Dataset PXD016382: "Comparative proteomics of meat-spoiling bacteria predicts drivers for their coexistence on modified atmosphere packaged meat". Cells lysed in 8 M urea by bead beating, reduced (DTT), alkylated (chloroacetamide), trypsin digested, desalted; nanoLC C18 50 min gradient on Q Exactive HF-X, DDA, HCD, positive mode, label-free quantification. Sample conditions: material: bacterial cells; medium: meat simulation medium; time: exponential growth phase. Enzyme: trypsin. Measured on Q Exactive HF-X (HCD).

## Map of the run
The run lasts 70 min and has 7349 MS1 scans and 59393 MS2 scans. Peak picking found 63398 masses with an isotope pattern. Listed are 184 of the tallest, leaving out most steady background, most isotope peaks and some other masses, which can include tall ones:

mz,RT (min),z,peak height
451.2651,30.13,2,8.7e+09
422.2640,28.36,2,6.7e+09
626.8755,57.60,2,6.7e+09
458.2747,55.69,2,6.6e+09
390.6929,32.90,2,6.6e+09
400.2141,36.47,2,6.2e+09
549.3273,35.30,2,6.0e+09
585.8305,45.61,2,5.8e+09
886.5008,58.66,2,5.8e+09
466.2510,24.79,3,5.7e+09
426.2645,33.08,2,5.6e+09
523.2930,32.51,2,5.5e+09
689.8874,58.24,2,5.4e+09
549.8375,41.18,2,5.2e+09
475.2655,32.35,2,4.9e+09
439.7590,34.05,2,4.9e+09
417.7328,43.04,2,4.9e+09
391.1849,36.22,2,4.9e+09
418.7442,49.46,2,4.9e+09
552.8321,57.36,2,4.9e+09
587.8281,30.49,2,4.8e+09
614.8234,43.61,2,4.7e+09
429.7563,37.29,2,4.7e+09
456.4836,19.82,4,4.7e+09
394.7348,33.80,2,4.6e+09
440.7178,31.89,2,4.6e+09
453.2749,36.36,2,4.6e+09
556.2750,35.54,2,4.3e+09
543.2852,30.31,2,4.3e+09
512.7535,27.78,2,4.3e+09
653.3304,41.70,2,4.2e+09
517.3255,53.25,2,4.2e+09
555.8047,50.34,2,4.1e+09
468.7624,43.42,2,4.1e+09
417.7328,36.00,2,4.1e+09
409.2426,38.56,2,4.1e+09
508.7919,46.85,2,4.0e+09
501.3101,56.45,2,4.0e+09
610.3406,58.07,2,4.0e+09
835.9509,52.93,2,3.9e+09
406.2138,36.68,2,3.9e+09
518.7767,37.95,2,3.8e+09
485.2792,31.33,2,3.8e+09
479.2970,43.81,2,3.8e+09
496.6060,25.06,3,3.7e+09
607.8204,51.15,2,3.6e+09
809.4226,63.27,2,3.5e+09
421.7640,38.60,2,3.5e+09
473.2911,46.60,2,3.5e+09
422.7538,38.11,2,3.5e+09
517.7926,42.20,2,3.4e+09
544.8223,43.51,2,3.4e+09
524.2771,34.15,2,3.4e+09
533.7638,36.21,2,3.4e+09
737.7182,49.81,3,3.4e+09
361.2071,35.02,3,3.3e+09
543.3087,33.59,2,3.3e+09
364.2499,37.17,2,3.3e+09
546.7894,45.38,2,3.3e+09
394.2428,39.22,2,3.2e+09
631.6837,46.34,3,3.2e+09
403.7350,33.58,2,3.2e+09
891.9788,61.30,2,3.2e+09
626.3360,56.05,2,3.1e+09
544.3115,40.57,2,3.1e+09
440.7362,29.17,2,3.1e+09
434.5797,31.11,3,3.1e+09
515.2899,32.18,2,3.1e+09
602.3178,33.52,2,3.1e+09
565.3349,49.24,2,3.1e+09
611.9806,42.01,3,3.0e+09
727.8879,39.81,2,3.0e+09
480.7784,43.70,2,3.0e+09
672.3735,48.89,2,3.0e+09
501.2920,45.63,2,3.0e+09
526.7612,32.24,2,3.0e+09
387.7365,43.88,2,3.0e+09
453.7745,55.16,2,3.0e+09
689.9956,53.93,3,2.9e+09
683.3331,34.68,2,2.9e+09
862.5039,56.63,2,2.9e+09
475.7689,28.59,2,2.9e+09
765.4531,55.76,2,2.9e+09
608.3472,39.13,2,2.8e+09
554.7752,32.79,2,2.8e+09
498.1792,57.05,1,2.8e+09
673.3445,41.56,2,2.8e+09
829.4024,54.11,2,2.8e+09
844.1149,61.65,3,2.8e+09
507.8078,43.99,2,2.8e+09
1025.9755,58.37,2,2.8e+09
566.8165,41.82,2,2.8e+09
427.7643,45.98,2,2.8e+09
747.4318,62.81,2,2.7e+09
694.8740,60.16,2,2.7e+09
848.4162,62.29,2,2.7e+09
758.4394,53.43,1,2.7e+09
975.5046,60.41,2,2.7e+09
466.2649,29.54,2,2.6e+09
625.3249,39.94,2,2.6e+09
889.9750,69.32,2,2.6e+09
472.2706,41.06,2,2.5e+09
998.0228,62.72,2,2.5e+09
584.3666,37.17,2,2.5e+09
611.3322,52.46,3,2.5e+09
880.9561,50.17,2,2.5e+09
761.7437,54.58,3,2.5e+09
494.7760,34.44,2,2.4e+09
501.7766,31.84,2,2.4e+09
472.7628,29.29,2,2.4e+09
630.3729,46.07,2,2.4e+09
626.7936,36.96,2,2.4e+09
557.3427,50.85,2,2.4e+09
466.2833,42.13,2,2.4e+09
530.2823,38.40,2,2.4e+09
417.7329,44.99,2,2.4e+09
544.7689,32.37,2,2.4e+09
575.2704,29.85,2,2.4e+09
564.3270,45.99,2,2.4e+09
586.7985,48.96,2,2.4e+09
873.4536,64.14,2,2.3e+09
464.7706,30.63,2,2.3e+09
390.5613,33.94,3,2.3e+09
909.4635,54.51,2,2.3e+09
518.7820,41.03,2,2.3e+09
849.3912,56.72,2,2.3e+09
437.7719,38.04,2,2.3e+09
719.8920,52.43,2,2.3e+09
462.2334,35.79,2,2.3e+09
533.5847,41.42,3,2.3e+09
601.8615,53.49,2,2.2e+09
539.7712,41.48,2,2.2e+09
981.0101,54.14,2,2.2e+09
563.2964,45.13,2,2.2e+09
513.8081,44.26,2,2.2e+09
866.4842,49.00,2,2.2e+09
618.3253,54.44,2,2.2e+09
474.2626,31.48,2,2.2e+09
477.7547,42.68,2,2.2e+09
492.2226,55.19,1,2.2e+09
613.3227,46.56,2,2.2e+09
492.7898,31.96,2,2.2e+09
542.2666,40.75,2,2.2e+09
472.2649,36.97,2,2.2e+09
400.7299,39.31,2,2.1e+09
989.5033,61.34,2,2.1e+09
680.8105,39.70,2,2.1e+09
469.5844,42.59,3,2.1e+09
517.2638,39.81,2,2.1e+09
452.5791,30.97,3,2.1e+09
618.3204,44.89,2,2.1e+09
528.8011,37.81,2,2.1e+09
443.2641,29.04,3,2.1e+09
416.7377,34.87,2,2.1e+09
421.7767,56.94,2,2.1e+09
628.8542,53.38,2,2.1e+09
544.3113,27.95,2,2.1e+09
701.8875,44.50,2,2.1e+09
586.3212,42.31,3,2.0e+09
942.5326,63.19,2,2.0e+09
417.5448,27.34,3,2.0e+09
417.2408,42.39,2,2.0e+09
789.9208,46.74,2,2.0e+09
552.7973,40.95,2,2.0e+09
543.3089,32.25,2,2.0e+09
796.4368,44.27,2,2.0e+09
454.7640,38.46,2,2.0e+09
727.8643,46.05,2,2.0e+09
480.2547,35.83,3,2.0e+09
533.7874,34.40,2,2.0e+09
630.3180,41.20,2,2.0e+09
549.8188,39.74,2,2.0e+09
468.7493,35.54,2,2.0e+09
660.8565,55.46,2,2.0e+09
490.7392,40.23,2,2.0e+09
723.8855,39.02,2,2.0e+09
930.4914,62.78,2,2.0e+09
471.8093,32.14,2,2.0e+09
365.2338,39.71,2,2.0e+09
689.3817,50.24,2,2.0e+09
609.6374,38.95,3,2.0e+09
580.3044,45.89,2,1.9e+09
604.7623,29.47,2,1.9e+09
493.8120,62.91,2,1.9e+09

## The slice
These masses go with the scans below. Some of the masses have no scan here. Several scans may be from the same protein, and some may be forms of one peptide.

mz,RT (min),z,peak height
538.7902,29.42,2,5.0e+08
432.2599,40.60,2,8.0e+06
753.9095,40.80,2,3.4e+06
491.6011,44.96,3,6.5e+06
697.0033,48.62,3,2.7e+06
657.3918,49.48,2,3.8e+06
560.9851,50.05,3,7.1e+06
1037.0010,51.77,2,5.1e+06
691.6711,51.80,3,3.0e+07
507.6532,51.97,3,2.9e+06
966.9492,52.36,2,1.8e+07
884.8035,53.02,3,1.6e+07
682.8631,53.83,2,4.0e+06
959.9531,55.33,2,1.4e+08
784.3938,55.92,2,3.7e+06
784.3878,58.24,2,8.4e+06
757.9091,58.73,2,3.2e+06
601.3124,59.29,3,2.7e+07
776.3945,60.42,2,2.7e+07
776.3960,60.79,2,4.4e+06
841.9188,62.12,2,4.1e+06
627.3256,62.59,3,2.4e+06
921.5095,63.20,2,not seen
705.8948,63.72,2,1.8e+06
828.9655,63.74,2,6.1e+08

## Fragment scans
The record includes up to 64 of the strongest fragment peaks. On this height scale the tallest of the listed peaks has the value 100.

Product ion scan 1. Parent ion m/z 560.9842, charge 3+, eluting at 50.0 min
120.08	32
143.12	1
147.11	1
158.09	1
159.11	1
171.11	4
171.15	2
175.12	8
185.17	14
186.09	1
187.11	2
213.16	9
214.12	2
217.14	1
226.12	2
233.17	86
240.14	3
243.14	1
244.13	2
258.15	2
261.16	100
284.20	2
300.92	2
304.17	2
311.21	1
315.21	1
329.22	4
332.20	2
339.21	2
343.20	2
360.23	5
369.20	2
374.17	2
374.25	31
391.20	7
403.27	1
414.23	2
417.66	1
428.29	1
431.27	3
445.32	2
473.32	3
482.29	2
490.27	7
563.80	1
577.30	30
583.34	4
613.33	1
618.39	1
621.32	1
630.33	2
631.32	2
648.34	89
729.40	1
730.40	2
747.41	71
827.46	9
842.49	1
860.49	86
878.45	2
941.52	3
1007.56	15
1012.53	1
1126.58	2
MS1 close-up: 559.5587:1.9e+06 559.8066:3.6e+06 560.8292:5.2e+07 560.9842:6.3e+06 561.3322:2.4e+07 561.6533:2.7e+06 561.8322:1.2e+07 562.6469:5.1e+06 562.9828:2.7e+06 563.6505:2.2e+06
Plausible peptides:
#1 IGSVVVNANPFTIGHR | confident
From: [Citrate [pro-3S]-lyase] ligase (citC, A0A9Q3XTF2)
Marked peaks: 120.08 immonium F, 143.12 a(2), 158.09 y(1)-NH3, 171.11 b(2), 175.12 y(1), 226.12 internal GSV-H2O, 240.14 b(3)-H2O, 244.13 internal GSV, 258.15 b(3), 339.21 b(4)-H2O, 343.20 internal GSVV, 369.20 y(3), 414.23 y(7) 2+, 482.29 y(4), 563.80 y(10) 2+, 583.34 y(5), 613.33 y(11) 2+, 730.40 y(6), 747.41 y(14)-NH3 2+, 827.46 y(7), 941.52 y(8), 1012.53 y(9), 1126.58 y(10)
Apparently also in the isolation window: IFLVASVSER (2+), giving 261.16 b(2), 304.17 y(2), 374.25 b(3), 391.20 y(3), 473.32 b(4), 490.27 y(4), 577.30 y(5), 648.34 y(6), 860.49 y(8), 1007.56 y(9)

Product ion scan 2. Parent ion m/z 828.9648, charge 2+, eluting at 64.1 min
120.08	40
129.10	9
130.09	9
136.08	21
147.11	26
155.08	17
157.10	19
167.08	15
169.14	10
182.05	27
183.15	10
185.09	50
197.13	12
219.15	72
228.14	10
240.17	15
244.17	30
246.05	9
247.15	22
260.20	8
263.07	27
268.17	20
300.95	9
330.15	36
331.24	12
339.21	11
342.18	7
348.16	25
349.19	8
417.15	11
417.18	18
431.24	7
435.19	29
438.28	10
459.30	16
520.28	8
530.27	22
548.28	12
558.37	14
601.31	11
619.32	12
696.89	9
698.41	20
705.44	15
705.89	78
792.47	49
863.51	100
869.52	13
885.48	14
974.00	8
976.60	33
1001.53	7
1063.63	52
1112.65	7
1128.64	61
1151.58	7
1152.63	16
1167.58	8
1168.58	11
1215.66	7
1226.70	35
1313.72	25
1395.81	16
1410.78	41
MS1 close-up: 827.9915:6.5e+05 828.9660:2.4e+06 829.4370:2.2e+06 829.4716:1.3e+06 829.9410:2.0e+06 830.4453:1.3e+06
Plausible peptides:
#1 FVPSYSIASFVQAIK | confident
From: 6-phosphogluconate dehydrogenase, decarboxylating (gndA, A0A9Q3SYH7)
Marked peaks: 120.08 immonium F, 129.10 y(1)-H2O, 130.09 y(1)-NH3, 136.08 immonium Y, 147.11 y(1), 157.10 internal PS-CO, 167.08 internal PS-H2O, 169.14 internal VP-CO, 185.09 internal PS, 197.13 internal VP, 219.15 a(2), 228.14 internal VQ, 247.15 b(2), 260.20 y(2), 330.15 internal PSY-H2O, 331.24 y(3), 348.16 internal PSY, 431.24 b(4), 435.19 internal PSYS, 459.30 y(4), 548.28 internal PSYSI, 558.37 y(5), 619.32 internal PSYSIA, 696.89 y(13)-H2O 2+, 705.44 y(6), 705.89 y(13) 2+, 792.47 y(7), 863.51 y(8), 976.60 y(9), 1063.63 y(10), 1226.70 y(11), 1313.72 y(12), 1410.78 y(13)

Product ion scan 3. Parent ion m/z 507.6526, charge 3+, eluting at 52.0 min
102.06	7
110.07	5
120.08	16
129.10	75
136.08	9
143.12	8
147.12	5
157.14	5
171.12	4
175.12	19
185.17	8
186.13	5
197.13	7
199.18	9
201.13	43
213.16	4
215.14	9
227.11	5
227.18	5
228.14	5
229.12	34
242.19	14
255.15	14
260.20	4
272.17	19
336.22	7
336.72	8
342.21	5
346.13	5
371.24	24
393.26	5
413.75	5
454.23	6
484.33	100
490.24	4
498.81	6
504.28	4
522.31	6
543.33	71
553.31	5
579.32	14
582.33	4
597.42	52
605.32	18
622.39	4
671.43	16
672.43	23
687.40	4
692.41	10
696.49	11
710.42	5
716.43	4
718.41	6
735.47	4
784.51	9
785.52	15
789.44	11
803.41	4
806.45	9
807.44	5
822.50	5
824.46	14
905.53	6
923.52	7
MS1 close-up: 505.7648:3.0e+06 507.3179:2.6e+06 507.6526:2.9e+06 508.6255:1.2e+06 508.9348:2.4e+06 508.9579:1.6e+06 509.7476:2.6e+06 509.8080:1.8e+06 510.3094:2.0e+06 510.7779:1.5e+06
Plausible peptides:
#1 ELKPEINVIIVPR with an M+1 precursor | confident
From: [Citrate [pro-3S]-lyase] ligase (citC, A0A9Q3XTF2)
Marked peaks: 102.06 a(1), 175.12 y(1), 186.13 y(3) 2+, 215.14 a(2), 255.15 y(2)-NH3, 272.17 y(2), 371.24 y(3), 454.23 internal PEIN, 484.33 y(4), 553.31 internal PEINV, 579.32 b(5)-H2O, 597.42 y(5), 692.41 b(6)-H2O, 696.49 y(6), 710.42 b(6), 806.45 b(7)-H2O, 824.46 b(7), 905.53 b(8)-H2O

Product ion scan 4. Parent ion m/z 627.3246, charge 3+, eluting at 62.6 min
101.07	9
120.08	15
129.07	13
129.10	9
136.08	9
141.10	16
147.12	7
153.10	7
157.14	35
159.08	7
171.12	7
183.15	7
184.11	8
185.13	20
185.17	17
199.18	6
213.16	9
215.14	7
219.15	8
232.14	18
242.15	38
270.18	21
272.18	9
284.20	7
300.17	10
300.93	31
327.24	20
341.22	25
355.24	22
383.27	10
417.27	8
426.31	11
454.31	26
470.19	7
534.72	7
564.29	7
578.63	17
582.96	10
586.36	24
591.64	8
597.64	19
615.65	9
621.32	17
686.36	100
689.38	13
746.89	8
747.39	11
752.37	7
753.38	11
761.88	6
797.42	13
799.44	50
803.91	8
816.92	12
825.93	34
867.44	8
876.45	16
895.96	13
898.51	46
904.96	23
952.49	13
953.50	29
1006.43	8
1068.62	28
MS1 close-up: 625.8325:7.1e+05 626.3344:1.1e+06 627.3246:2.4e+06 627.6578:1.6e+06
Plausible peptides:
#1 AGTGTDAVIDELLPQLTK, carrying a calcium ion in place of two protons (+37.947 Da) at an undetermined site | tentative
From: 6-phosphogluconate dehydrogenase, decarboxylating (gndA, A0A9Q3SYH7), if the peptide is right
Marked peaks: 101.07 a(2), 129.07 b(2), 129.10 y(1)-H2O, 147.12 y(1), 284.20 internal AVI, 341.22 y(6)-H2O 2+, 586.36 y(5), 621.32 parent-H2O 3+, 689.38 y(12) 2+, 746.89 y(13) 2+, 747.39 y(13) 2+ iso1, 797.42 y(14) 2+, 816.92 y(15)-H2O 2+, 825.93 y(15) 2+, 867.44 y(16)-H2O 2+, 876.45 y(16) 2+, 895.96 y(17)-H2O 2+, 904.96 y(17) 2+

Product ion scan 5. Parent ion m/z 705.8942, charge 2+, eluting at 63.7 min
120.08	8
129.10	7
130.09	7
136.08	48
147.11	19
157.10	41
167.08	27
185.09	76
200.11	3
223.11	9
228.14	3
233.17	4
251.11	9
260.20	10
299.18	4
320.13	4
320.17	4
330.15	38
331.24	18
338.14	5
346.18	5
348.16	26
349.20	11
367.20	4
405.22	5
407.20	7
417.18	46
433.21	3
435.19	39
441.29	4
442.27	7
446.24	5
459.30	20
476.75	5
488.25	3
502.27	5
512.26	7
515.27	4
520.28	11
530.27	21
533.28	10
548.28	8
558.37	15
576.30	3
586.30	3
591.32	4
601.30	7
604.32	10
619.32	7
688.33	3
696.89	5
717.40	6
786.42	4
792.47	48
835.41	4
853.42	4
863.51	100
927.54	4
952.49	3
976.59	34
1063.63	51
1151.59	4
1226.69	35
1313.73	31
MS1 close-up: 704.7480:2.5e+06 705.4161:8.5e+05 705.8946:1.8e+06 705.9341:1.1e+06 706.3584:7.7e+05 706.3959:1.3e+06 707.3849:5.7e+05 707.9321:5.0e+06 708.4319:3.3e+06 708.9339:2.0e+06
Against scan 2, the neutral mass is about 246.14 Da lighter. The two peak together, so the shorter may have broken off the longer in the ion source. Recurring here: scan 2's y(4), y(5), y(7), y(8), y(9), y(10), y(11) and y(12). Shifted by that mass: scan 2's b(4) to 185.09 (b(2) here).
Plausible peptides:
#1 PSYSIASFVQAIK | confident
From: 6-phosphogluconate dehydrogenase, decarboxylating (gndA, A0A9Q3SYH7)
Marked peaks: 120.08 immonium F, 129.10 y(1)-H2O, 130.09 y(1)-NH3, 136.08 immonium Y, 147.11 y(1), 157.10 a(2), 167.08 b(2)-H2O, 185.09 b(2), 200.11 internal QA, 223.11 internal SY-CO, 228.14 internal VQ, 251.11 internal SY, 260.20 y(2), 299.18 internal VQA, 320.13 internal SYS-H2O, 320.17 a(3), 330.15 b(3)-H2O, 331.24 y(3), 338.14 internal SYS, 348.16 b(3), 405.22 internal ASFV, 407.20 a(4), 417.18 b(4)-H2O, 435.19 b(4), 441.29 y(4)-H2O, 442.27 y(4)-NH3, 446.24 internal FVQA, 459.30 y(4), 520.28 a(5), 530.27 b(5)-H2O, 548.28 b(5), 558.37 y(5), 591.32 a(6), 601.30 b(6)-H2O, 619.32 b(6), 688.33 b(7)-H2O, 696.89 parent-H2O 2+, 792.47 y(7), 835.41 b(8)-H2O, 853.42 b(8), 863.51 y(8), 952.49 b(9), 976.59 y(9), 1063.63 y(10), 1151.59 b(11), 1226.69 y(11), 1313.73 y(12)

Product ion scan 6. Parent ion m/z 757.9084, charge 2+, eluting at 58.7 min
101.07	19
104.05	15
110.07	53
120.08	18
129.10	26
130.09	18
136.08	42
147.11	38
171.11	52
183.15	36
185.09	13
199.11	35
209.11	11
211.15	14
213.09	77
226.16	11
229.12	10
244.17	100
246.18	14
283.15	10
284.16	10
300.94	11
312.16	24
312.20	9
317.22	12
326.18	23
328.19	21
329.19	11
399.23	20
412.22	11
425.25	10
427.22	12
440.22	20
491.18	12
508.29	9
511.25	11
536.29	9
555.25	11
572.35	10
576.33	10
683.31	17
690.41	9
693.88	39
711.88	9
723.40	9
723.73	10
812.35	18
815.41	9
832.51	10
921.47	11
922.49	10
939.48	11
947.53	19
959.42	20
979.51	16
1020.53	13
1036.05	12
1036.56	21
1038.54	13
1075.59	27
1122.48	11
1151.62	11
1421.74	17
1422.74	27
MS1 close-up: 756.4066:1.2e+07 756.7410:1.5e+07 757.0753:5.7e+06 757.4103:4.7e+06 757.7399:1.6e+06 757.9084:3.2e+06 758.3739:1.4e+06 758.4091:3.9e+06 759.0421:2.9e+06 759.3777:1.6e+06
Plausible peptides:
#1 GAPDVQDFLNTIPK | confident
From: [Citrate [pro-3S]-lyase] ligase (citC, A0A9Q3XTF2)
Marked peaks: 101.07 a(2), 120.08 immonium F, 129.10 y(1)-H2O, 130.09 y(1)-NH3, 147.11 y(1), 226.16 y(2)-H2O, 244.17 y(2), 312.16 internal PDV, 329.19 internal LNT, 412.22 a(5), 440.22 b(5), 555.25 internal PDVQD, 572.35 y(5), 683.31 b(7), 693.88 y(12) 2+, 832.51 y(7), 947.53 y(8), 1075.59 y(9)
Apparently also in the isolation window: TPLDVIAHPDYDIQLMQAVK (3+), giving 199.11 b(2), 246.18 y(2), 312.20 b(3), 317.22 y(3), 427.22 b(4), 576.33 y(5)

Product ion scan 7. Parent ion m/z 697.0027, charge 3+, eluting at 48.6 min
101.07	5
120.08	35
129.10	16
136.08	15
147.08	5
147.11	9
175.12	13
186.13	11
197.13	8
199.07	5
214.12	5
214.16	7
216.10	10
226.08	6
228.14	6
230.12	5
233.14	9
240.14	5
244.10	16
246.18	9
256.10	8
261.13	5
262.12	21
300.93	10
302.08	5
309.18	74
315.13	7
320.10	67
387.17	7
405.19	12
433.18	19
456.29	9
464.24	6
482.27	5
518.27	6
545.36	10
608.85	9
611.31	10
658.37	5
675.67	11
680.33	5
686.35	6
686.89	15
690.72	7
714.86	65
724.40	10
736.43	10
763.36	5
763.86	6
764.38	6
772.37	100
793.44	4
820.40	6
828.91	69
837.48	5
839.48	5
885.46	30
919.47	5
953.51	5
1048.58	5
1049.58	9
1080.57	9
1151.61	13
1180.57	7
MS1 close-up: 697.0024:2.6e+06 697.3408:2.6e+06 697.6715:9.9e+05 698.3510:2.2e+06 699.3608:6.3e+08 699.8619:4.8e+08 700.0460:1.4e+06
Plausible peptides:
#1 GDM(+15.99)LIDGGNTYFEDTIRR | fairly confident
From: 6-phosphogluconate dehydrogenase, decarboxylating (gndA, A0A9Q3SYH7)
Marked peaks: 120.08 immonium F, 136.08 immonium Y, 175.12 y(1), 216.10 internal NT, 233.14 internal M(+15.99)L-CO, 256.10 b(3)-CH4SO, 261.13 internal M(+15.99)L, 302.08 b(3)-H2O, 320.10 b(3), 405.19 a(4), 433.18 b(4), 482.27 b(5)-CH4SO, 545.36 y(4), 675.67 parent-CH4SO 3+, 686.35 y(11) 2+, 714.86 y(12) 2+, 763.36 y(13)-H2O 2+, 763.86 y(13)-NH3 2+, 772.37 y(13) 2+, 820.40 y(14)-NH3 2+, 828.91 y(14) 2+, 885.46 y(15) 2+, 919.47 y(7)-NH3
Apparently also in the isolation window: NEADQLIFSTEK (2+), giving 147.11 y(1), 244.10 b(2), 315.13 b(3), 464.24 y(4), 611.31 y(5), 724.40 y(6), 837.48 y(7), 1080.57 y(9), 1151.61 y(10)

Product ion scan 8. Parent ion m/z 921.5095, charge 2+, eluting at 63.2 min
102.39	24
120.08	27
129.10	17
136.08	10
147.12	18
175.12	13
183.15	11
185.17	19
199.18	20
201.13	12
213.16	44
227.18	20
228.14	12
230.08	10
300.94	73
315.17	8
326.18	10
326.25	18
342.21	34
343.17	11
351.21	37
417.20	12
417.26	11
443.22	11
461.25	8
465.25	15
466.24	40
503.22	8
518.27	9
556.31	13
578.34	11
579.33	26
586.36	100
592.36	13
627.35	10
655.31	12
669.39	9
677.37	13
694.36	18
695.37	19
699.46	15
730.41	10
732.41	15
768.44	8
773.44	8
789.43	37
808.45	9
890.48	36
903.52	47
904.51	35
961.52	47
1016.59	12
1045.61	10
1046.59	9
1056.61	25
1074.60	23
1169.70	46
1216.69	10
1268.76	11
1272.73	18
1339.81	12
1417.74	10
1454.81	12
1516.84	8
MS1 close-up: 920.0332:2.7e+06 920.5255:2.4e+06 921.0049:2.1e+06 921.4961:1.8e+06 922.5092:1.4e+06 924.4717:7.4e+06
Plausible peptides:
#1 AGTGTDAVIDELLPQLTK | fairly confident
From: 6-phosphogluconate dehydrogenase, decarboxylating (gndA, A0A9Q3SYH7)
Marked peaks: 129.10 y(1)-H2O, 147.12 y(1), 503.22 b(6), 586.36 y(5), 655.31 b(8)-H2O, 699.46 y(6), 1056.61 y(9), 1169.70 y(10), 1268.76 y(11), 1339.81 y(12), 1454.81 y(13)

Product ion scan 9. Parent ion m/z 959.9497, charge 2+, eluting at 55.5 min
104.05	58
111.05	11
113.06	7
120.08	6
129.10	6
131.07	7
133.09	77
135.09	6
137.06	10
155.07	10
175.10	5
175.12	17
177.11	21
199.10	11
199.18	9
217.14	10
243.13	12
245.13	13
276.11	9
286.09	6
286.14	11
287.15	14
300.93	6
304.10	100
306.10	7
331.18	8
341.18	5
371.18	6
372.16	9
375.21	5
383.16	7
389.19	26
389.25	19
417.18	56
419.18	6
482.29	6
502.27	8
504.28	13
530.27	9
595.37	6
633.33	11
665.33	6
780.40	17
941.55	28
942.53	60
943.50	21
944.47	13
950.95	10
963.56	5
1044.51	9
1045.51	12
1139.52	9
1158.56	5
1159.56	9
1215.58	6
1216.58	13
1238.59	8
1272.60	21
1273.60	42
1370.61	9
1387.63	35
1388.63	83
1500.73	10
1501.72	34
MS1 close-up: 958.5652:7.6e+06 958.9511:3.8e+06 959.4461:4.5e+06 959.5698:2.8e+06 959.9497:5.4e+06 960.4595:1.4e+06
Plausible peptides:
#1 GDMLIDGGNTYFEDTIR with an M+2 precursor | fairly confident
From: 6-phosphogluconate dehydrogenase, decarboxylating (gndA, A0A9Q3SYH7)
Marked peaks: 104.05 immonium M, 120.08 immonium F, 175.12 y(1), 276.11 a(3), 286.09 b(3)-H2O, 286.14 internal IDG, 304.10 b(3), 389.19 a(4), 389.25 y(3), 417.18 b(4), 502.27 a(5), 504.28 y(4), 530.27 b(5), 633.33 y(5), 780.40 y(6), 1044.51 y(8), 1045.51 y(8) iso1, 1158.56 y(9), 1159.56 y(9) iso1, 1215.58 y(10), 1216.58 y(10) iso1, 1272.60 y(11), 1273.60 y(11) iso1, 1370.61 y(12)-NH3, 1387.63 y(12), 1388.63 y(12) iso1

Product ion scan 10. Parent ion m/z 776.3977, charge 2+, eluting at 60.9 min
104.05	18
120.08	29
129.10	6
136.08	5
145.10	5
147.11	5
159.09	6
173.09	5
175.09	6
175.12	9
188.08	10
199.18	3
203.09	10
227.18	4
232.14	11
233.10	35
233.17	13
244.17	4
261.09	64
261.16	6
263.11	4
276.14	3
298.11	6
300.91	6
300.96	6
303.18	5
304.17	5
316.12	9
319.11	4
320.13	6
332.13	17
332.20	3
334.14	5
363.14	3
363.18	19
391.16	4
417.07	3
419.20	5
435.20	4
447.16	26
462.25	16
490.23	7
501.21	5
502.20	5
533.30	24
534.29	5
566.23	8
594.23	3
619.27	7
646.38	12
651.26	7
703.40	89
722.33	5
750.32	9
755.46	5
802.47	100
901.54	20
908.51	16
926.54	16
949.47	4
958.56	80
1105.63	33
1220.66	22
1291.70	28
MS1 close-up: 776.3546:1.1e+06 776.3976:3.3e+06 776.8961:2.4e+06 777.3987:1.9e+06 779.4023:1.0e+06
Plausible peptides:
#1 MEADFGVVGLAVMGR | confident
From: 6-phosphogluconate dehydrogenase, decarboxylating (gndA, A0A9Q3SYH7)
Marked peaks: 104.05 immonium M, 120.08 immonium F, 175.12 y(1), 232.14 y(2), 233.10 a(2), 261.09 b(2), 263.11 internal DF, 298.11 internal EAD-H2O, 304.17 internal FGV, 316.12 internal EAD, 320.13 internal DFG, 332.13 b(3), 334.14 internal ADF, 363.18 y(3), 391.16 internal ADFG, 419.20 internal DFGV, 447.16 b(4), 462.25 y(4), 533.30 y(5), 566.23 a(5), 594.23 b(5), 646.38 y(6), 651.26 b(6), 703.40 y(7), 722.33 a(7), 750.32 b(7), 802.47 y(8), 901.54 y(9), 958.56 y(10), 1105.63 y(11), 1220.66 y(12), 1291.70 y(13)

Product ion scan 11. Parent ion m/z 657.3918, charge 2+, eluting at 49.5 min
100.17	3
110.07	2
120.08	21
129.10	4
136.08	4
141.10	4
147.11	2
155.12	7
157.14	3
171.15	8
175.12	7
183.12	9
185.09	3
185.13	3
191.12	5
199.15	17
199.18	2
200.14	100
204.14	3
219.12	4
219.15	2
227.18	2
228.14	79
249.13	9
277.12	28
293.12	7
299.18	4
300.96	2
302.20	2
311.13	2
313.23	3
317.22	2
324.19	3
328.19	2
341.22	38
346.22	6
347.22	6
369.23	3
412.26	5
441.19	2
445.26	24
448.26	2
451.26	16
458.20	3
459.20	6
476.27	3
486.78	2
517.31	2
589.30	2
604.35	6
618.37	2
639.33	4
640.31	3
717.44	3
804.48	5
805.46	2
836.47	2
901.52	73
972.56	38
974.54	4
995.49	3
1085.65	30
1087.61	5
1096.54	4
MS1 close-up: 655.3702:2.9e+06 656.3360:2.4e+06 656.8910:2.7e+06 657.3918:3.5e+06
Plausible peptides:
#1 NIIAPSLSIQTR with an M+1 precursor | confident
From: [Citrate [pro-3S]-lyase] ligase (citC, A0A9Q3XTF2)
Marked peaks: 157.14 internal IA-CO, 175.12 y(1), 185.09 internal PS, 185.13 internal IA, 199.18 internal II-CO, 200.14 a(2), 227.18 internal II, 228.14 b(2), 313.23 a(3), 324.19 b(3)-NH3, 341.22 b(3), 412.26 b(4), 451.26 y(8) 2+, 486.78 y(9) 2+, 517.31 y(4), 604.35 y(5), 717.44 y(6), 901.52 y(8), 972.56 y(9), 1085.65 y(10)

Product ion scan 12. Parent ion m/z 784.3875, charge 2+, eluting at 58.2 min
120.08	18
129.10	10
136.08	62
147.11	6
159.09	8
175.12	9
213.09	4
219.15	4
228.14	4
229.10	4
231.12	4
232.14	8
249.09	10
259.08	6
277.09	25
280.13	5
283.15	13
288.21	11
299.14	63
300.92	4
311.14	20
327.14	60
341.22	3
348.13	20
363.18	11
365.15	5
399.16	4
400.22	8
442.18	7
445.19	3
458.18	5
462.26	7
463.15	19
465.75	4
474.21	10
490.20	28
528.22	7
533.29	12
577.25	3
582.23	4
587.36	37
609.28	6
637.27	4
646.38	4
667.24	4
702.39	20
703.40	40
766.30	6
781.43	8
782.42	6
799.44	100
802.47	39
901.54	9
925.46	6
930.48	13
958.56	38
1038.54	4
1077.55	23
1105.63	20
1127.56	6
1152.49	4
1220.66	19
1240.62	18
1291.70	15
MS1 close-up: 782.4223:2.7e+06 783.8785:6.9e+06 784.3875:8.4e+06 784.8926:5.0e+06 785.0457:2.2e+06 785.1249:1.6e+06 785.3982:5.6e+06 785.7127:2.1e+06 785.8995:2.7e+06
Relative to scan 10, this peptide measures about 15.98 Da heavier. The peaks in common include that scan's y(6), y(7), y(8), y(9), y(10), y(11), y(12) and y(13). Moved by the same mass: that scan's b(6) to 667.24.
Plausible peptides:
#1 M(+15.99)EADFGVVGLAVMGR | fairly confident
From: 6-phosphogluconate dehydrogenase, decarboxylating (gndA, A0A9Q3SYH7)
Marked peaks: 120.08 immonium F, 175.12 y(1), 213.09 b(2)-CH4SO, 232.14 y(2), 249.09 a(2), 259.08 b(2)-H2O, 277.09 b(2), 341.22 internal VGLA, 348.13 b(3), 363.18 y(3), 399.16 b(4)-CH4SO, 462.26 y(4), 463.15 b(4), 533.29 y(5), 646.38 y(6), 667.24 b(6), 703.40 y(7), 802.47 y(8), 901.54 y(9), 958.56 y(10), 1105.63 y(11), 1220.66 y(12), 1291.70 y(13)

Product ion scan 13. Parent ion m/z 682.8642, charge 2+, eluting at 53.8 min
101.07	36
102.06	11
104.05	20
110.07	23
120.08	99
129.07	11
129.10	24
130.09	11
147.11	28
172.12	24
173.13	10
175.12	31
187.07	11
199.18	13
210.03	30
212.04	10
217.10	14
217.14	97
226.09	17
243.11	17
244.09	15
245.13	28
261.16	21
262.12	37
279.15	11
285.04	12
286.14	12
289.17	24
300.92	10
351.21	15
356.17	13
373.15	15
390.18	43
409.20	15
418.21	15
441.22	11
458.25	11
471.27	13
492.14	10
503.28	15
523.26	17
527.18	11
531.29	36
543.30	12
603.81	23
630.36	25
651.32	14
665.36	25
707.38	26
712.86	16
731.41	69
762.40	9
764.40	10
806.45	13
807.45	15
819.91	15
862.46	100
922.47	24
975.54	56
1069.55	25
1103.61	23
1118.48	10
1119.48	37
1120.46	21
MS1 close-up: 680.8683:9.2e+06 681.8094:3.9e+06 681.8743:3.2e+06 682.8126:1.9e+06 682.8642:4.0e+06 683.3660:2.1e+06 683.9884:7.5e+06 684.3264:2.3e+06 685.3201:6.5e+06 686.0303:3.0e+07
Plausible peptides:
#1 FNQLMTVLENR | confident
From: [Citrate [pro-3S]-lyase] ligase (citC, A0A9Q3XTF2)
Marked peaks: 101.07 immonium Q, 102.06 immonium E, 104.05 immonium M, 120.08 immonium F, 175.12 y(1), 262.12 b(2), 289.17 y(2), 373.15 b(3)-NH3, 390.18 b(3), 418.21 y(3), 531.29 y(4), 543.30 y(9)-H2O 2+, 630.36 y(5), 731.41 y(6), 862.46 y(7), 975.54 y(8), 1103.61 y(9)

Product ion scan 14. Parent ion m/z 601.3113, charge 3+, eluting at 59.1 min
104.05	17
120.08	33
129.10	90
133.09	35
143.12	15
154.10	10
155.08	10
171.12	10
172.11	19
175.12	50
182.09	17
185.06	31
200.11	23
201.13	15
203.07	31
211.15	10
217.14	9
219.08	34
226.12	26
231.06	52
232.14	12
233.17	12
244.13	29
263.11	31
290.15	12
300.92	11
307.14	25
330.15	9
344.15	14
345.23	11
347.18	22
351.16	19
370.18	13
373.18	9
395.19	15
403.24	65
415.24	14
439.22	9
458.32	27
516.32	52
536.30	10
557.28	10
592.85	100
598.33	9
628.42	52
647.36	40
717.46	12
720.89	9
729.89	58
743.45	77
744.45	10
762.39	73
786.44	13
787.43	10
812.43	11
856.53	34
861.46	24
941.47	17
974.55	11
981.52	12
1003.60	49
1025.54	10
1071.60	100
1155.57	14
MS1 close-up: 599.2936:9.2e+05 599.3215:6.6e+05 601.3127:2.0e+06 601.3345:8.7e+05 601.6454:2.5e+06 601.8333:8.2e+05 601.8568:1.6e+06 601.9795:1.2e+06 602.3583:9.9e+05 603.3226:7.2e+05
Plausible peptides:
#1 DDLGSDKPIVDMILDR | confident
From: a variant or close relative of 6-phosphogluconate dehydrogenase, decarboxylating (gndA, A0A9Q3SYH7)
Marked peaks: 104.05 immonium M, 175.12 y(1), 203.07 a(2), 231.06 b(2), 290.15 y(2), 344.15 b(3), 373.18 internal DLGS, 403.24 y(3), 516.32 y(4), 536.30 y(9) 2+, 647.36 y(5), 720.89 y(13)-H2O 2+, 729.89 y(13) 2+, 762.39 y(6), 786.44 y(14) 2+, 861.46 y(7), 941.47 b(9), 974.55 y(8), 1071.60 y(9), 1155.57 b(11)
Apparently also in the isolation window: QAFIDGILLGR (2+), giving 200.11 b(2), 232.14 y(2), 345.23 y(3), 347.18 b(3), 458.32 y(4), 628.42 y(6), 743.45 y(7), 856.53 y(8), 1003.60 y(9)

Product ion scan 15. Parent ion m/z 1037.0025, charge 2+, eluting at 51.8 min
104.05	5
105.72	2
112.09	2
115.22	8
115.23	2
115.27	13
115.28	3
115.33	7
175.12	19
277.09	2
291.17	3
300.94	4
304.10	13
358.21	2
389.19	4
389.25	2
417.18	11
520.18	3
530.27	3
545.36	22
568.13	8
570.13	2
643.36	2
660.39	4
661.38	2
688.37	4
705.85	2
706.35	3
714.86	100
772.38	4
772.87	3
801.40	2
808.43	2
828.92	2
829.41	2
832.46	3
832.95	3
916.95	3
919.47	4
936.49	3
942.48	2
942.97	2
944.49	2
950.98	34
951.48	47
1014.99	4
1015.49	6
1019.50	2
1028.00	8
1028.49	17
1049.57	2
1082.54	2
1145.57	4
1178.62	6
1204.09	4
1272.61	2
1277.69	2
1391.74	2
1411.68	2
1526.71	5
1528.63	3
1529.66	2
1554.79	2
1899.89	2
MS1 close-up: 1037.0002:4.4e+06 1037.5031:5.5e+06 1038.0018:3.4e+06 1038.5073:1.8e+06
Compared with scan 7, the neutral mass is about 16.00 Da lighter. Recurring here: that scan's y(1), y(4), y(12) 2+ and y(14) 2+. Moved by the same mass: that scan's b(3) to 304.10, b(4) to 417.18.
Plausible peptides:
#1 GDMLIDGGNTYFEDTIRR | confident
From: 6-phosphogluconate dehydrogenase, decarboxylating (gndA, A0A9Q3SYH7)
Marked peaks: 104.05 immonium M, 112.09 immonium R-NH3, 175.12 y(1), 304.10 b(3), 389.19 a(4), 417.18 b(4), 530.27 b(5), 545.36 y(4), 643.36 y(5)-NH3, 660.39 y(5), 705.85 y(12)-H2O 2+, 706.35 y(12)-NH3 2+, 714.86 y(12) 2+, 828.92 y(14) 2+, 919.47 y(7)-NH3, 936.49 y(7), 950.98 y(16) 2+, 951.48 y(16) 2+ iso1, 1028.00 parent-H2O 2+, 1028.49 parent-NH3 2+, 1082.54 y(8)-NH3, 1411.68 y(12)-NH3, 1526.71 y(13)-NH3, 1528.63 b(14)

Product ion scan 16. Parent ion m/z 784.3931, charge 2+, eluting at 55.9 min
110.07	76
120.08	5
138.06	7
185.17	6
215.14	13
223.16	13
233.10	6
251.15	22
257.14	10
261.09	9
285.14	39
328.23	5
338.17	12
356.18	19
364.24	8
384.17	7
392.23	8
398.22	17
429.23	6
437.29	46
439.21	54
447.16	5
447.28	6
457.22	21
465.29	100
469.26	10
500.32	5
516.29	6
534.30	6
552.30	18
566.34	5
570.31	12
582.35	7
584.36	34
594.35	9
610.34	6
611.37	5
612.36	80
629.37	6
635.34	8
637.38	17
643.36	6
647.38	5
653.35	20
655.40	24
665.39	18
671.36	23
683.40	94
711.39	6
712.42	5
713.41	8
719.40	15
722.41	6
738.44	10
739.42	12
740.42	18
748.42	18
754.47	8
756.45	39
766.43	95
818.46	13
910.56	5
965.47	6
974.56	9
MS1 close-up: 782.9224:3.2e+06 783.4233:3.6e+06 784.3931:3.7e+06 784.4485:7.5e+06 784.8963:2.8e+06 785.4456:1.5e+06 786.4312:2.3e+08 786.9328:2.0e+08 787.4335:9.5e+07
Compared with scan 10, the neutral mass is about 15.99 Da heavier. The peaks in common include scan 10's b(2) and b(4). Shifted by that mass: scan 10's y(7) to 719.40, y(8) to 818.46, y(10) to 974.56.
Plausible peptides:
#1 MEADFGVVGLAVM(+15.99)GR | fairly confident
From: 6-phosphogluconate dehydrogenase, decarboxylating (gndA, A0A9Q3SYH7)
Marked peaks: 120.08 immonium F, 233.10 a(2), 261.09 b(2), 447.16 b(4), 655.40 y(7)-CH4SO, 719.40 y(7), 754.47 y(8)-CH4SO, 818.46 y(8), 910.56 y(10)-CH4SO, 974.56 y(10)

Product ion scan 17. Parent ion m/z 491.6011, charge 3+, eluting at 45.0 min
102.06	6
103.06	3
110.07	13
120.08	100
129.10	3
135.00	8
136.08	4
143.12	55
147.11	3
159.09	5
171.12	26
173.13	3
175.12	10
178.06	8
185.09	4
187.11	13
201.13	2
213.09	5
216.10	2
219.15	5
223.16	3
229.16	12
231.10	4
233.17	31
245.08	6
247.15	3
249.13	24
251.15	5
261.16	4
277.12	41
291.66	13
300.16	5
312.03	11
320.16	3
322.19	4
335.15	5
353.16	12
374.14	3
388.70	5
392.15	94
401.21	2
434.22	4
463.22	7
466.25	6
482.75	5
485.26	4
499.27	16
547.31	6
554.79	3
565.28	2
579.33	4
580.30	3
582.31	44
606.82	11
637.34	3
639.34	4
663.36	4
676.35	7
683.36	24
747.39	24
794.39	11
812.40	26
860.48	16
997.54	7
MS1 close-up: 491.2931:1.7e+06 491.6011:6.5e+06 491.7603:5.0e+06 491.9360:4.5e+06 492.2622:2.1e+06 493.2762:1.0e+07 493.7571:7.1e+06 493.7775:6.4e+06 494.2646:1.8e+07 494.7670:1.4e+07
Plausible peptides:
#1 FISQHLAELQMR | confident
From: [Citrate [pro-3S]-lyase] ligase (citC, A0A9Q3XTF2)
Marked peaks: 102.06 immonium E, 110.07 immonium H, 120.08 immonium F, 175.12 y(1), 233.17 a(2), 261.16 b(2), 322.19 internal HLA, 335.15 internal SQH-H2O, 353.16 internal SQH, 434.22 y(3), 466.25 internal ISQH, 499.27 y(8) 2+, 547.31 y(4), 554.79 y(9)-NH3 2+, 606.82 y(10) 2+, 663.36 y(11) 2+, 676.35 y(5), 747.39 y(6), 860.48 y(7), 997.54 y(8)

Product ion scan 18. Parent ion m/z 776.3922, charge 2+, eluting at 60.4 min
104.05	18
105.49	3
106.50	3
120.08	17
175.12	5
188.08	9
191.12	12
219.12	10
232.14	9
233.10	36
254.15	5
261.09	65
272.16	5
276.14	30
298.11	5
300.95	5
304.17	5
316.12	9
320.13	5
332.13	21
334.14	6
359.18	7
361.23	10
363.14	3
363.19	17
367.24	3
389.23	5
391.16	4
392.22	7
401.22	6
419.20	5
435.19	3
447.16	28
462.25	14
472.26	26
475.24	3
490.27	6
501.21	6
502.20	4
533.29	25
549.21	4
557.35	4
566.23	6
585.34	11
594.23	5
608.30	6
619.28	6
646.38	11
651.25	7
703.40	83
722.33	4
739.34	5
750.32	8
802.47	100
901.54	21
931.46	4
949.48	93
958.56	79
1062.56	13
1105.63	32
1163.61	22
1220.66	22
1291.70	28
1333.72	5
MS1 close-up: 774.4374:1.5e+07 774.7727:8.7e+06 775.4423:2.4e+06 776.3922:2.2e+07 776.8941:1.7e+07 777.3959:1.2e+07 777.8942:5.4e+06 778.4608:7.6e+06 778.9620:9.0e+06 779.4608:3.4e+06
Same precursor as scan 10 and at about the same time. Recurring here: that scan's y(6), y(7), y(8), y(9), y(10), y(11), y(12) and y(13).
Plausible peptides:
#1 MEADFGVVGLAVMGR | fairly confident
From: 6-phosphogluconate dehydrogenase, decarboxylating (gndA, A0A9Q3SYH7)
Marked peaks: 104.05 immonium M, 120.08 immonium F, 175.12 y(1), 232.14 y(2), 233.10 a(2), 261.09 b(2), 298.11 internal EAD-H2O, 304.17 internal FGV, 316.12 internal EAD, 320.13 internal DFG, 332.13 b(3), 334.14 internal ADF, 359.18 internal AVMG, 363.19 y(3), 419.20 internal DFGV, 447.16 b(4), 462.25 y(4), 533.29 y(5), 566.23 a(5), 594.23 b(5), 646.38 y(6), 651.25 b(6), 703.40 y(7), 722.33 a(7), 750.32 b(7), 802.47 y(8), 901.54 y(9), 958.56 y(10), 1105.63 y(11), 1220.66 y(12), 1291.70 y(13)
Apparently also in the isolation window: AFGLTIPLMTDSTGK (2+), giving 219.12 b(2), 276.14 b(3), 389.23 b(4), 392.22 y(4), 608.30 y(6), 739.34 y(7), 949.48 y(9), 1062.56 y(10), 1163.61 y(11), 1333.72 y(13)

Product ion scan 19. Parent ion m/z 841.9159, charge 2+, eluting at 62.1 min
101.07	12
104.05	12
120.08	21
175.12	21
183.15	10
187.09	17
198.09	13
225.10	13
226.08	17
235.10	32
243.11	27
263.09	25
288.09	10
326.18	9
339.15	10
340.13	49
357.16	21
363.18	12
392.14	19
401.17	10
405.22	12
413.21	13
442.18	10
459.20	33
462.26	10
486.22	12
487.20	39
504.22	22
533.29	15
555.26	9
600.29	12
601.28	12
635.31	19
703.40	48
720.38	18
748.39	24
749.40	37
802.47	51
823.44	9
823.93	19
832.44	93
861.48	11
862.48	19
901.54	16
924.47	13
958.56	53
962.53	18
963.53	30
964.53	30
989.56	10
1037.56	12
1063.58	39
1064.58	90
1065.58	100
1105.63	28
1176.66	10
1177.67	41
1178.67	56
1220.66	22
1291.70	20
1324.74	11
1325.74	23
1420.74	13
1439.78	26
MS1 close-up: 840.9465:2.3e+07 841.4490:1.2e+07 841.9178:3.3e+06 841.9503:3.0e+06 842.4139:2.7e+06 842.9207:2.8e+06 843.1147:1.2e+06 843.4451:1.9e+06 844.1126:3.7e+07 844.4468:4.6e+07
Relative to scan 10, the neutral mass is about 131.04 Da heavier. The peaks in common include that scan's y(5), y(7), y(8), y(9), y(10), y(11), y(12) and y(13). Moved by the same mass: that scan's b(2) to 392.14 (b(3) here).
Plausible peptides:
#1 MMEADFGVVGLAVMGR | confident
From: 6-phosphogluconate dehydrogenase, decarboxylating (gndA, A0A9Q3SYH7)
Marked peaks: 104.05 immonium M, 120.08 immonium F, 175.12 y(1), 235.10 a(2), 263.09 b(2), 363.18 y(3), 392.14 b(3), 462.26 y(4), 533.29 y(5), 703.40 y(7), 802.47 y(8), 901.54 y(9), 958.56 y(10), 1105.63 y(11), 1220.66 y(12), 1291.70 y(13), 1420.74 y(14)
Apparently also in the isolation window: QNNFITTILTETER (2+), giving 243.11 b(2), 357.16 b(3), 405.22 y(3), 504.22 b(4), 635.31 y(5), 748.39 y(6), 861.48 y(7), 962.53 y(8), 1063.58 y(9), 1176.66 y(10)

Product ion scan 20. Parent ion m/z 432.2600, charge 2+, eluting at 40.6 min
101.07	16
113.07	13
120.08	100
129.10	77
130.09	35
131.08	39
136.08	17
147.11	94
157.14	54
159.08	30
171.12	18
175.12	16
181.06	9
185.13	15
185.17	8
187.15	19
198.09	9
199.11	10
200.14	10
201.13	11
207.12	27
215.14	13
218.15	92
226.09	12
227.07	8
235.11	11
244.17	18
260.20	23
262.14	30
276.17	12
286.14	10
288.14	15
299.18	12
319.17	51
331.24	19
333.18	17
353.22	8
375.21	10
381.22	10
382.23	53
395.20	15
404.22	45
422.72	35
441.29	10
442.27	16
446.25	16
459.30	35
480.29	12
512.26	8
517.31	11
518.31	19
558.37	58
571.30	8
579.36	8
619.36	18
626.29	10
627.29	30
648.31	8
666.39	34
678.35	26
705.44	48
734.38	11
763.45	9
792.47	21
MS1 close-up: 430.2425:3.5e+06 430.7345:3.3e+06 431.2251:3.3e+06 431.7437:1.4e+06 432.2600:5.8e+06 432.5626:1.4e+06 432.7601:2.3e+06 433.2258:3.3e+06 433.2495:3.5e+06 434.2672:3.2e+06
Against scan 5, this peptide measures about 547.27 Da lighter. The peaks in common include scan 5's y(1), y(2), y(3), y(4), y(5) and y(7).
Plausible peptides:
#1 ASFVQAIK | confident
From: 6-phosphogluconate dehydrogenase, decarboxylating (gndA, A0A9Q3SYH7)
Marked peaks: 101.07 immonium Q, 120.08 immonium F, 129.10 y(1)-H2O, 130.09 y(1)-NH3, 131.08 a(2), 147.11 y(1), 159.08 b(2), 260.20 y(2), 288.14 b(3)-H2O, 299.18 internal VQA, 331.24 y(3), 353.22 y(6) 2+, 375.21 internal FVQ, 441.29 y(4)-H2O, 442.27 y(4)-NH3, 446.25 internal FVQA, 459.30 y(4), 558.37 y(5), 705.44 y(6), 792.47 y(7)

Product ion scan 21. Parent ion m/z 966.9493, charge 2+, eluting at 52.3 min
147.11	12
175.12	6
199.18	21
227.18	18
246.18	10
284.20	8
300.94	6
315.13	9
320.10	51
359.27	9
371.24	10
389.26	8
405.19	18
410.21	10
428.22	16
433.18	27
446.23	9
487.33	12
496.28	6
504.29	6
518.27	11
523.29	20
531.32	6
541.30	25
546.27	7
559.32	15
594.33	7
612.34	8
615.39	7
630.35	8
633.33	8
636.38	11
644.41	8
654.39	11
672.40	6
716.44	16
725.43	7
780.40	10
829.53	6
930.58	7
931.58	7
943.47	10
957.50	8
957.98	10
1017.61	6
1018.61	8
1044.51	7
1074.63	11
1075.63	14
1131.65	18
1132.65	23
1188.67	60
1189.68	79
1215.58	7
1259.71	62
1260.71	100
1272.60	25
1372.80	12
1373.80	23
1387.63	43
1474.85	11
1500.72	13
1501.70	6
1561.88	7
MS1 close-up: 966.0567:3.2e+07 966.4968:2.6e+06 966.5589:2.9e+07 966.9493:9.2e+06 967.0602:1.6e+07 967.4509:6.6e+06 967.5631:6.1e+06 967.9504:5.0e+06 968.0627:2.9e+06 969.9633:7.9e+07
Relative to scan 7, this peptide measures about 156.10 Da lighter. Shared peaks include scan 7's b(3), b(4) and y(1). Shifted by that mass: that scan's y(4) to 389.26 (y(3) here).
Plausible peptides:
#1 GDM(+15.99)LIDGGNTYFEDTIR | confident
From: 6-phosphogluconate dehydrogenase, decarboxylating (gndA, A0A9Q3SYH7)
Marked peaks: 175.12 y(1), 320.10 b(3), 389.26 y(3), 405.19 a(4), 433.18 b(4), 504.29 y(4), 518.27 a(5), 546.27 b(5), 633.33 y(5), 780.40 y(6), 943.47 y(7), 1044.51 y(8), 1215.58 y(10), 1272.60 y(11), 1387.63 y(12), 1500.72 y(13)
Apparently also in the isolation window: LLGSSTIAGGGSTLTQQLVK (2+), giving 147.11 y(1), 227.18 b(2), 246.18 y(2), 284.20 b(3), 359.27 y(3), 487.33 y(4), 559.32 b(6), 615.39 y(5), 672.40 b(7), 716.44 y(6), 829.53 y(7), 930.58 y(8), 1017.61 y(9), 1074.63 y(10), 1131.65 y(11), 1188.67 y(12), 1259.71 y(13), 1372.80 y(14)

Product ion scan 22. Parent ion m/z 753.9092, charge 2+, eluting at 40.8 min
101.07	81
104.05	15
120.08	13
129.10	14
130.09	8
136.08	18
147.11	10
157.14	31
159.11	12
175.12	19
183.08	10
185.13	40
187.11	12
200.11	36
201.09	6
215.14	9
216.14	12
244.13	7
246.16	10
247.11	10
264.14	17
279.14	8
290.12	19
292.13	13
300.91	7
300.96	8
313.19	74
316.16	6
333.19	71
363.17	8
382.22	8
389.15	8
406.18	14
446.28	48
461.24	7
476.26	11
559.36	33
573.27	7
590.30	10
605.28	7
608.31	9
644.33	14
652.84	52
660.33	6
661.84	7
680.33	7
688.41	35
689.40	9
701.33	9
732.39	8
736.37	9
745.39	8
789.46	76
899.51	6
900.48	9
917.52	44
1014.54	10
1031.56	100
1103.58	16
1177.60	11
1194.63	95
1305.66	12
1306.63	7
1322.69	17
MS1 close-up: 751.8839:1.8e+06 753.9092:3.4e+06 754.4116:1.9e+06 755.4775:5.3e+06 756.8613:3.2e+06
Plausible peptides:
#1 IAQYNQTEIISAR | confident
From: [Citrate [pro-3S]-lyase] ligase (citC, A0A9Q3XTF2)
Marked peaks: 101.07 immonium Q, 136.08 immonium Y, 157.14 a(2), 175.12 y(1), 185.13 b(2), 200.11 internal AQ, 246.16 y(2), 264.14 internal QY-CO, 292.13 internal QY, 313.19 b(3), 333.19 y(3), 363.17 internal AQY, 406.18 internal QYN, 446.28 y(4), 476.26 b(4), 559.36 y(5), 573.27 b(5)-NH3, 590.30 b(5), 652.84 y(11)-H2O 2+, 661.84 y(11) 2+, 688.41 y(6), 701.33 b(6)-NH3, 745.39 parent-NH3 2+, 789.46 y(7), 899.51 y(8)-H2O, 900.48 y(8)-NH3, 917.52 y(8), 1014.54 y(9)-NH3, 1031.56 y(9), 1177.60 y(10)-NH3, 1194.63 y(10), 1305.66 y(11)-NH3, 1322.69 y(11)

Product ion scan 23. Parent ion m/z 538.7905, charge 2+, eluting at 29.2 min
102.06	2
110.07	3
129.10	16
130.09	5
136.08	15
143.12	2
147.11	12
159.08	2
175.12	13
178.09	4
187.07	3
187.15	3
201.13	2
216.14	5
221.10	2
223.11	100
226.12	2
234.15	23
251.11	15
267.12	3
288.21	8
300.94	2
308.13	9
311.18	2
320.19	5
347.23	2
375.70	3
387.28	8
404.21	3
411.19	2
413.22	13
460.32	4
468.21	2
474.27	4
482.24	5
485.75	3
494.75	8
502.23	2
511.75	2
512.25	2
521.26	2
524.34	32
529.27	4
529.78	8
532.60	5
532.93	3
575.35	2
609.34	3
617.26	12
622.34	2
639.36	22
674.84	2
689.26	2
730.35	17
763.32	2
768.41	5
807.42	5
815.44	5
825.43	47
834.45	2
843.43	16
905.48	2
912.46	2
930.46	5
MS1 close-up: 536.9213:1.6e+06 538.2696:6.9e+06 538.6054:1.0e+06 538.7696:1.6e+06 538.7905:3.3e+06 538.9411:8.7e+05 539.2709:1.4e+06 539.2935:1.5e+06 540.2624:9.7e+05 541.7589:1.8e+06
Plausible peptides:
#1 ERTDDLISK | confident
From: 6-phosphogluconate dehydrogenase, decarboxylating (gndA, A0A9Q3SYH7)
Marked peaks: 102.06 a(1), 129.10 y(1)-H2O, 130.09 y(1)-NH3, 147.11 y(1), 216.14 y(2)-H2O, 234.15 y(2), 347.23 y(3), 460.32 y(4), 474.27 y(8) 2+, 502.23 b(4), 529.78 parent-H2O 2+, 617.26 b(5), 730.35 b(6), 815.44 a(7), 843.43 b(7), 912.46 b(8)-H2O, 930.46 b(8)

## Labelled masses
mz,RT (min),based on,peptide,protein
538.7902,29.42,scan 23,ERTDDLISK,gndA
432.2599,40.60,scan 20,ASFVQAIK,gndA
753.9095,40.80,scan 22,IAQYNQTEIISAR,citC
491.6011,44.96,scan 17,FISQHLAELQMR,citC
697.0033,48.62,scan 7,GDM(+15.99)LIDGGNTYFEDTIRR,gndA
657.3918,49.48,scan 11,NIIAPSLSIQTR with an M+1 precursor,citC
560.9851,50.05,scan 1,IGSVVVNANPFTIGHR,citC
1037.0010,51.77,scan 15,GDMLIDGGNTYFEDTIRR,gndA
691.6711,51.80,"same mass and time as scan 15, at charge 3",GDMLIDGGNTYFEDTIRR,gndA
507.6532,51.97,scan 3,ELKPEINVIIVPR with an M+1 precursor,citC
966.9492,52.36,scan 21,GDM(+15.99)LIDGGNTYFEDTIR,gndA
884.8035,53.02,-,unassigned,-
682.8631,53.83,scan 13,FNQLMTVLENR,citC
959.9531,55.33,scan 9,GDMLIDGGNTYFEDTIR with an M+2 precursor,gndA
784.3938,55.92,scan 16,MEADFGVVGLAVM(+15.99)GR,gndA
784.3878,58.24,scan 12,M(+15.99)EADFGVVGLAVMGR,gndA
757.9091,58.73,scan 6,GAPDVQDFLNTIPK,citC
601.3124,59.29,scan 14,DDLGSDKPIVDMILDR,a variant or close relative of gndA
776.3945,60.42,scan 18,MEADFGVVGLAVMGR,gndA
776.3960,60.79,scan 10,MEADFGVVGLAVMGR,gndA
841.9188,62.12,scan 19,MMEADFGVVGLAVMGR,gndA
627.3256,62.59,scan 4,"AGTGTDAVIDELLPQLTK and a calcium ion in place of two protons (+37.947 Da), position not fixed by the fragments (only a guess)","gndA, if the peptide is right"
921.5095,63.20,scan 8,AGTGTDAVIDELLPQLTK,gndA
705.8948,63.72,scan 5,PSYSIASFVQAIK,gndA
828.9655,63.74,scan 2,FVPSYSIASFVQAIK,gndA

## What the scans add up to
- Scans 1, 3, 6, 11, 13, 17 and 22: 7 peptides of [Citrate [pro-3S]-lyase] ligase (citC, A0A9Q3XTF2). These scans cover residues 79-89, 130-143, 151-166, 250-261, 282-307 and 332-343 of its 353 residues.
- Scans 2, 5, 7, 8, 9, 10, 12, 14, 15, 16, 18, 19, 20, 21 and 23: 10 peptides of 6-phosphogluconate dehydrogenase, decarboxylating (gndA, A0A9Q3SYH7) or of its close relatives. Scan 4 may belong here too.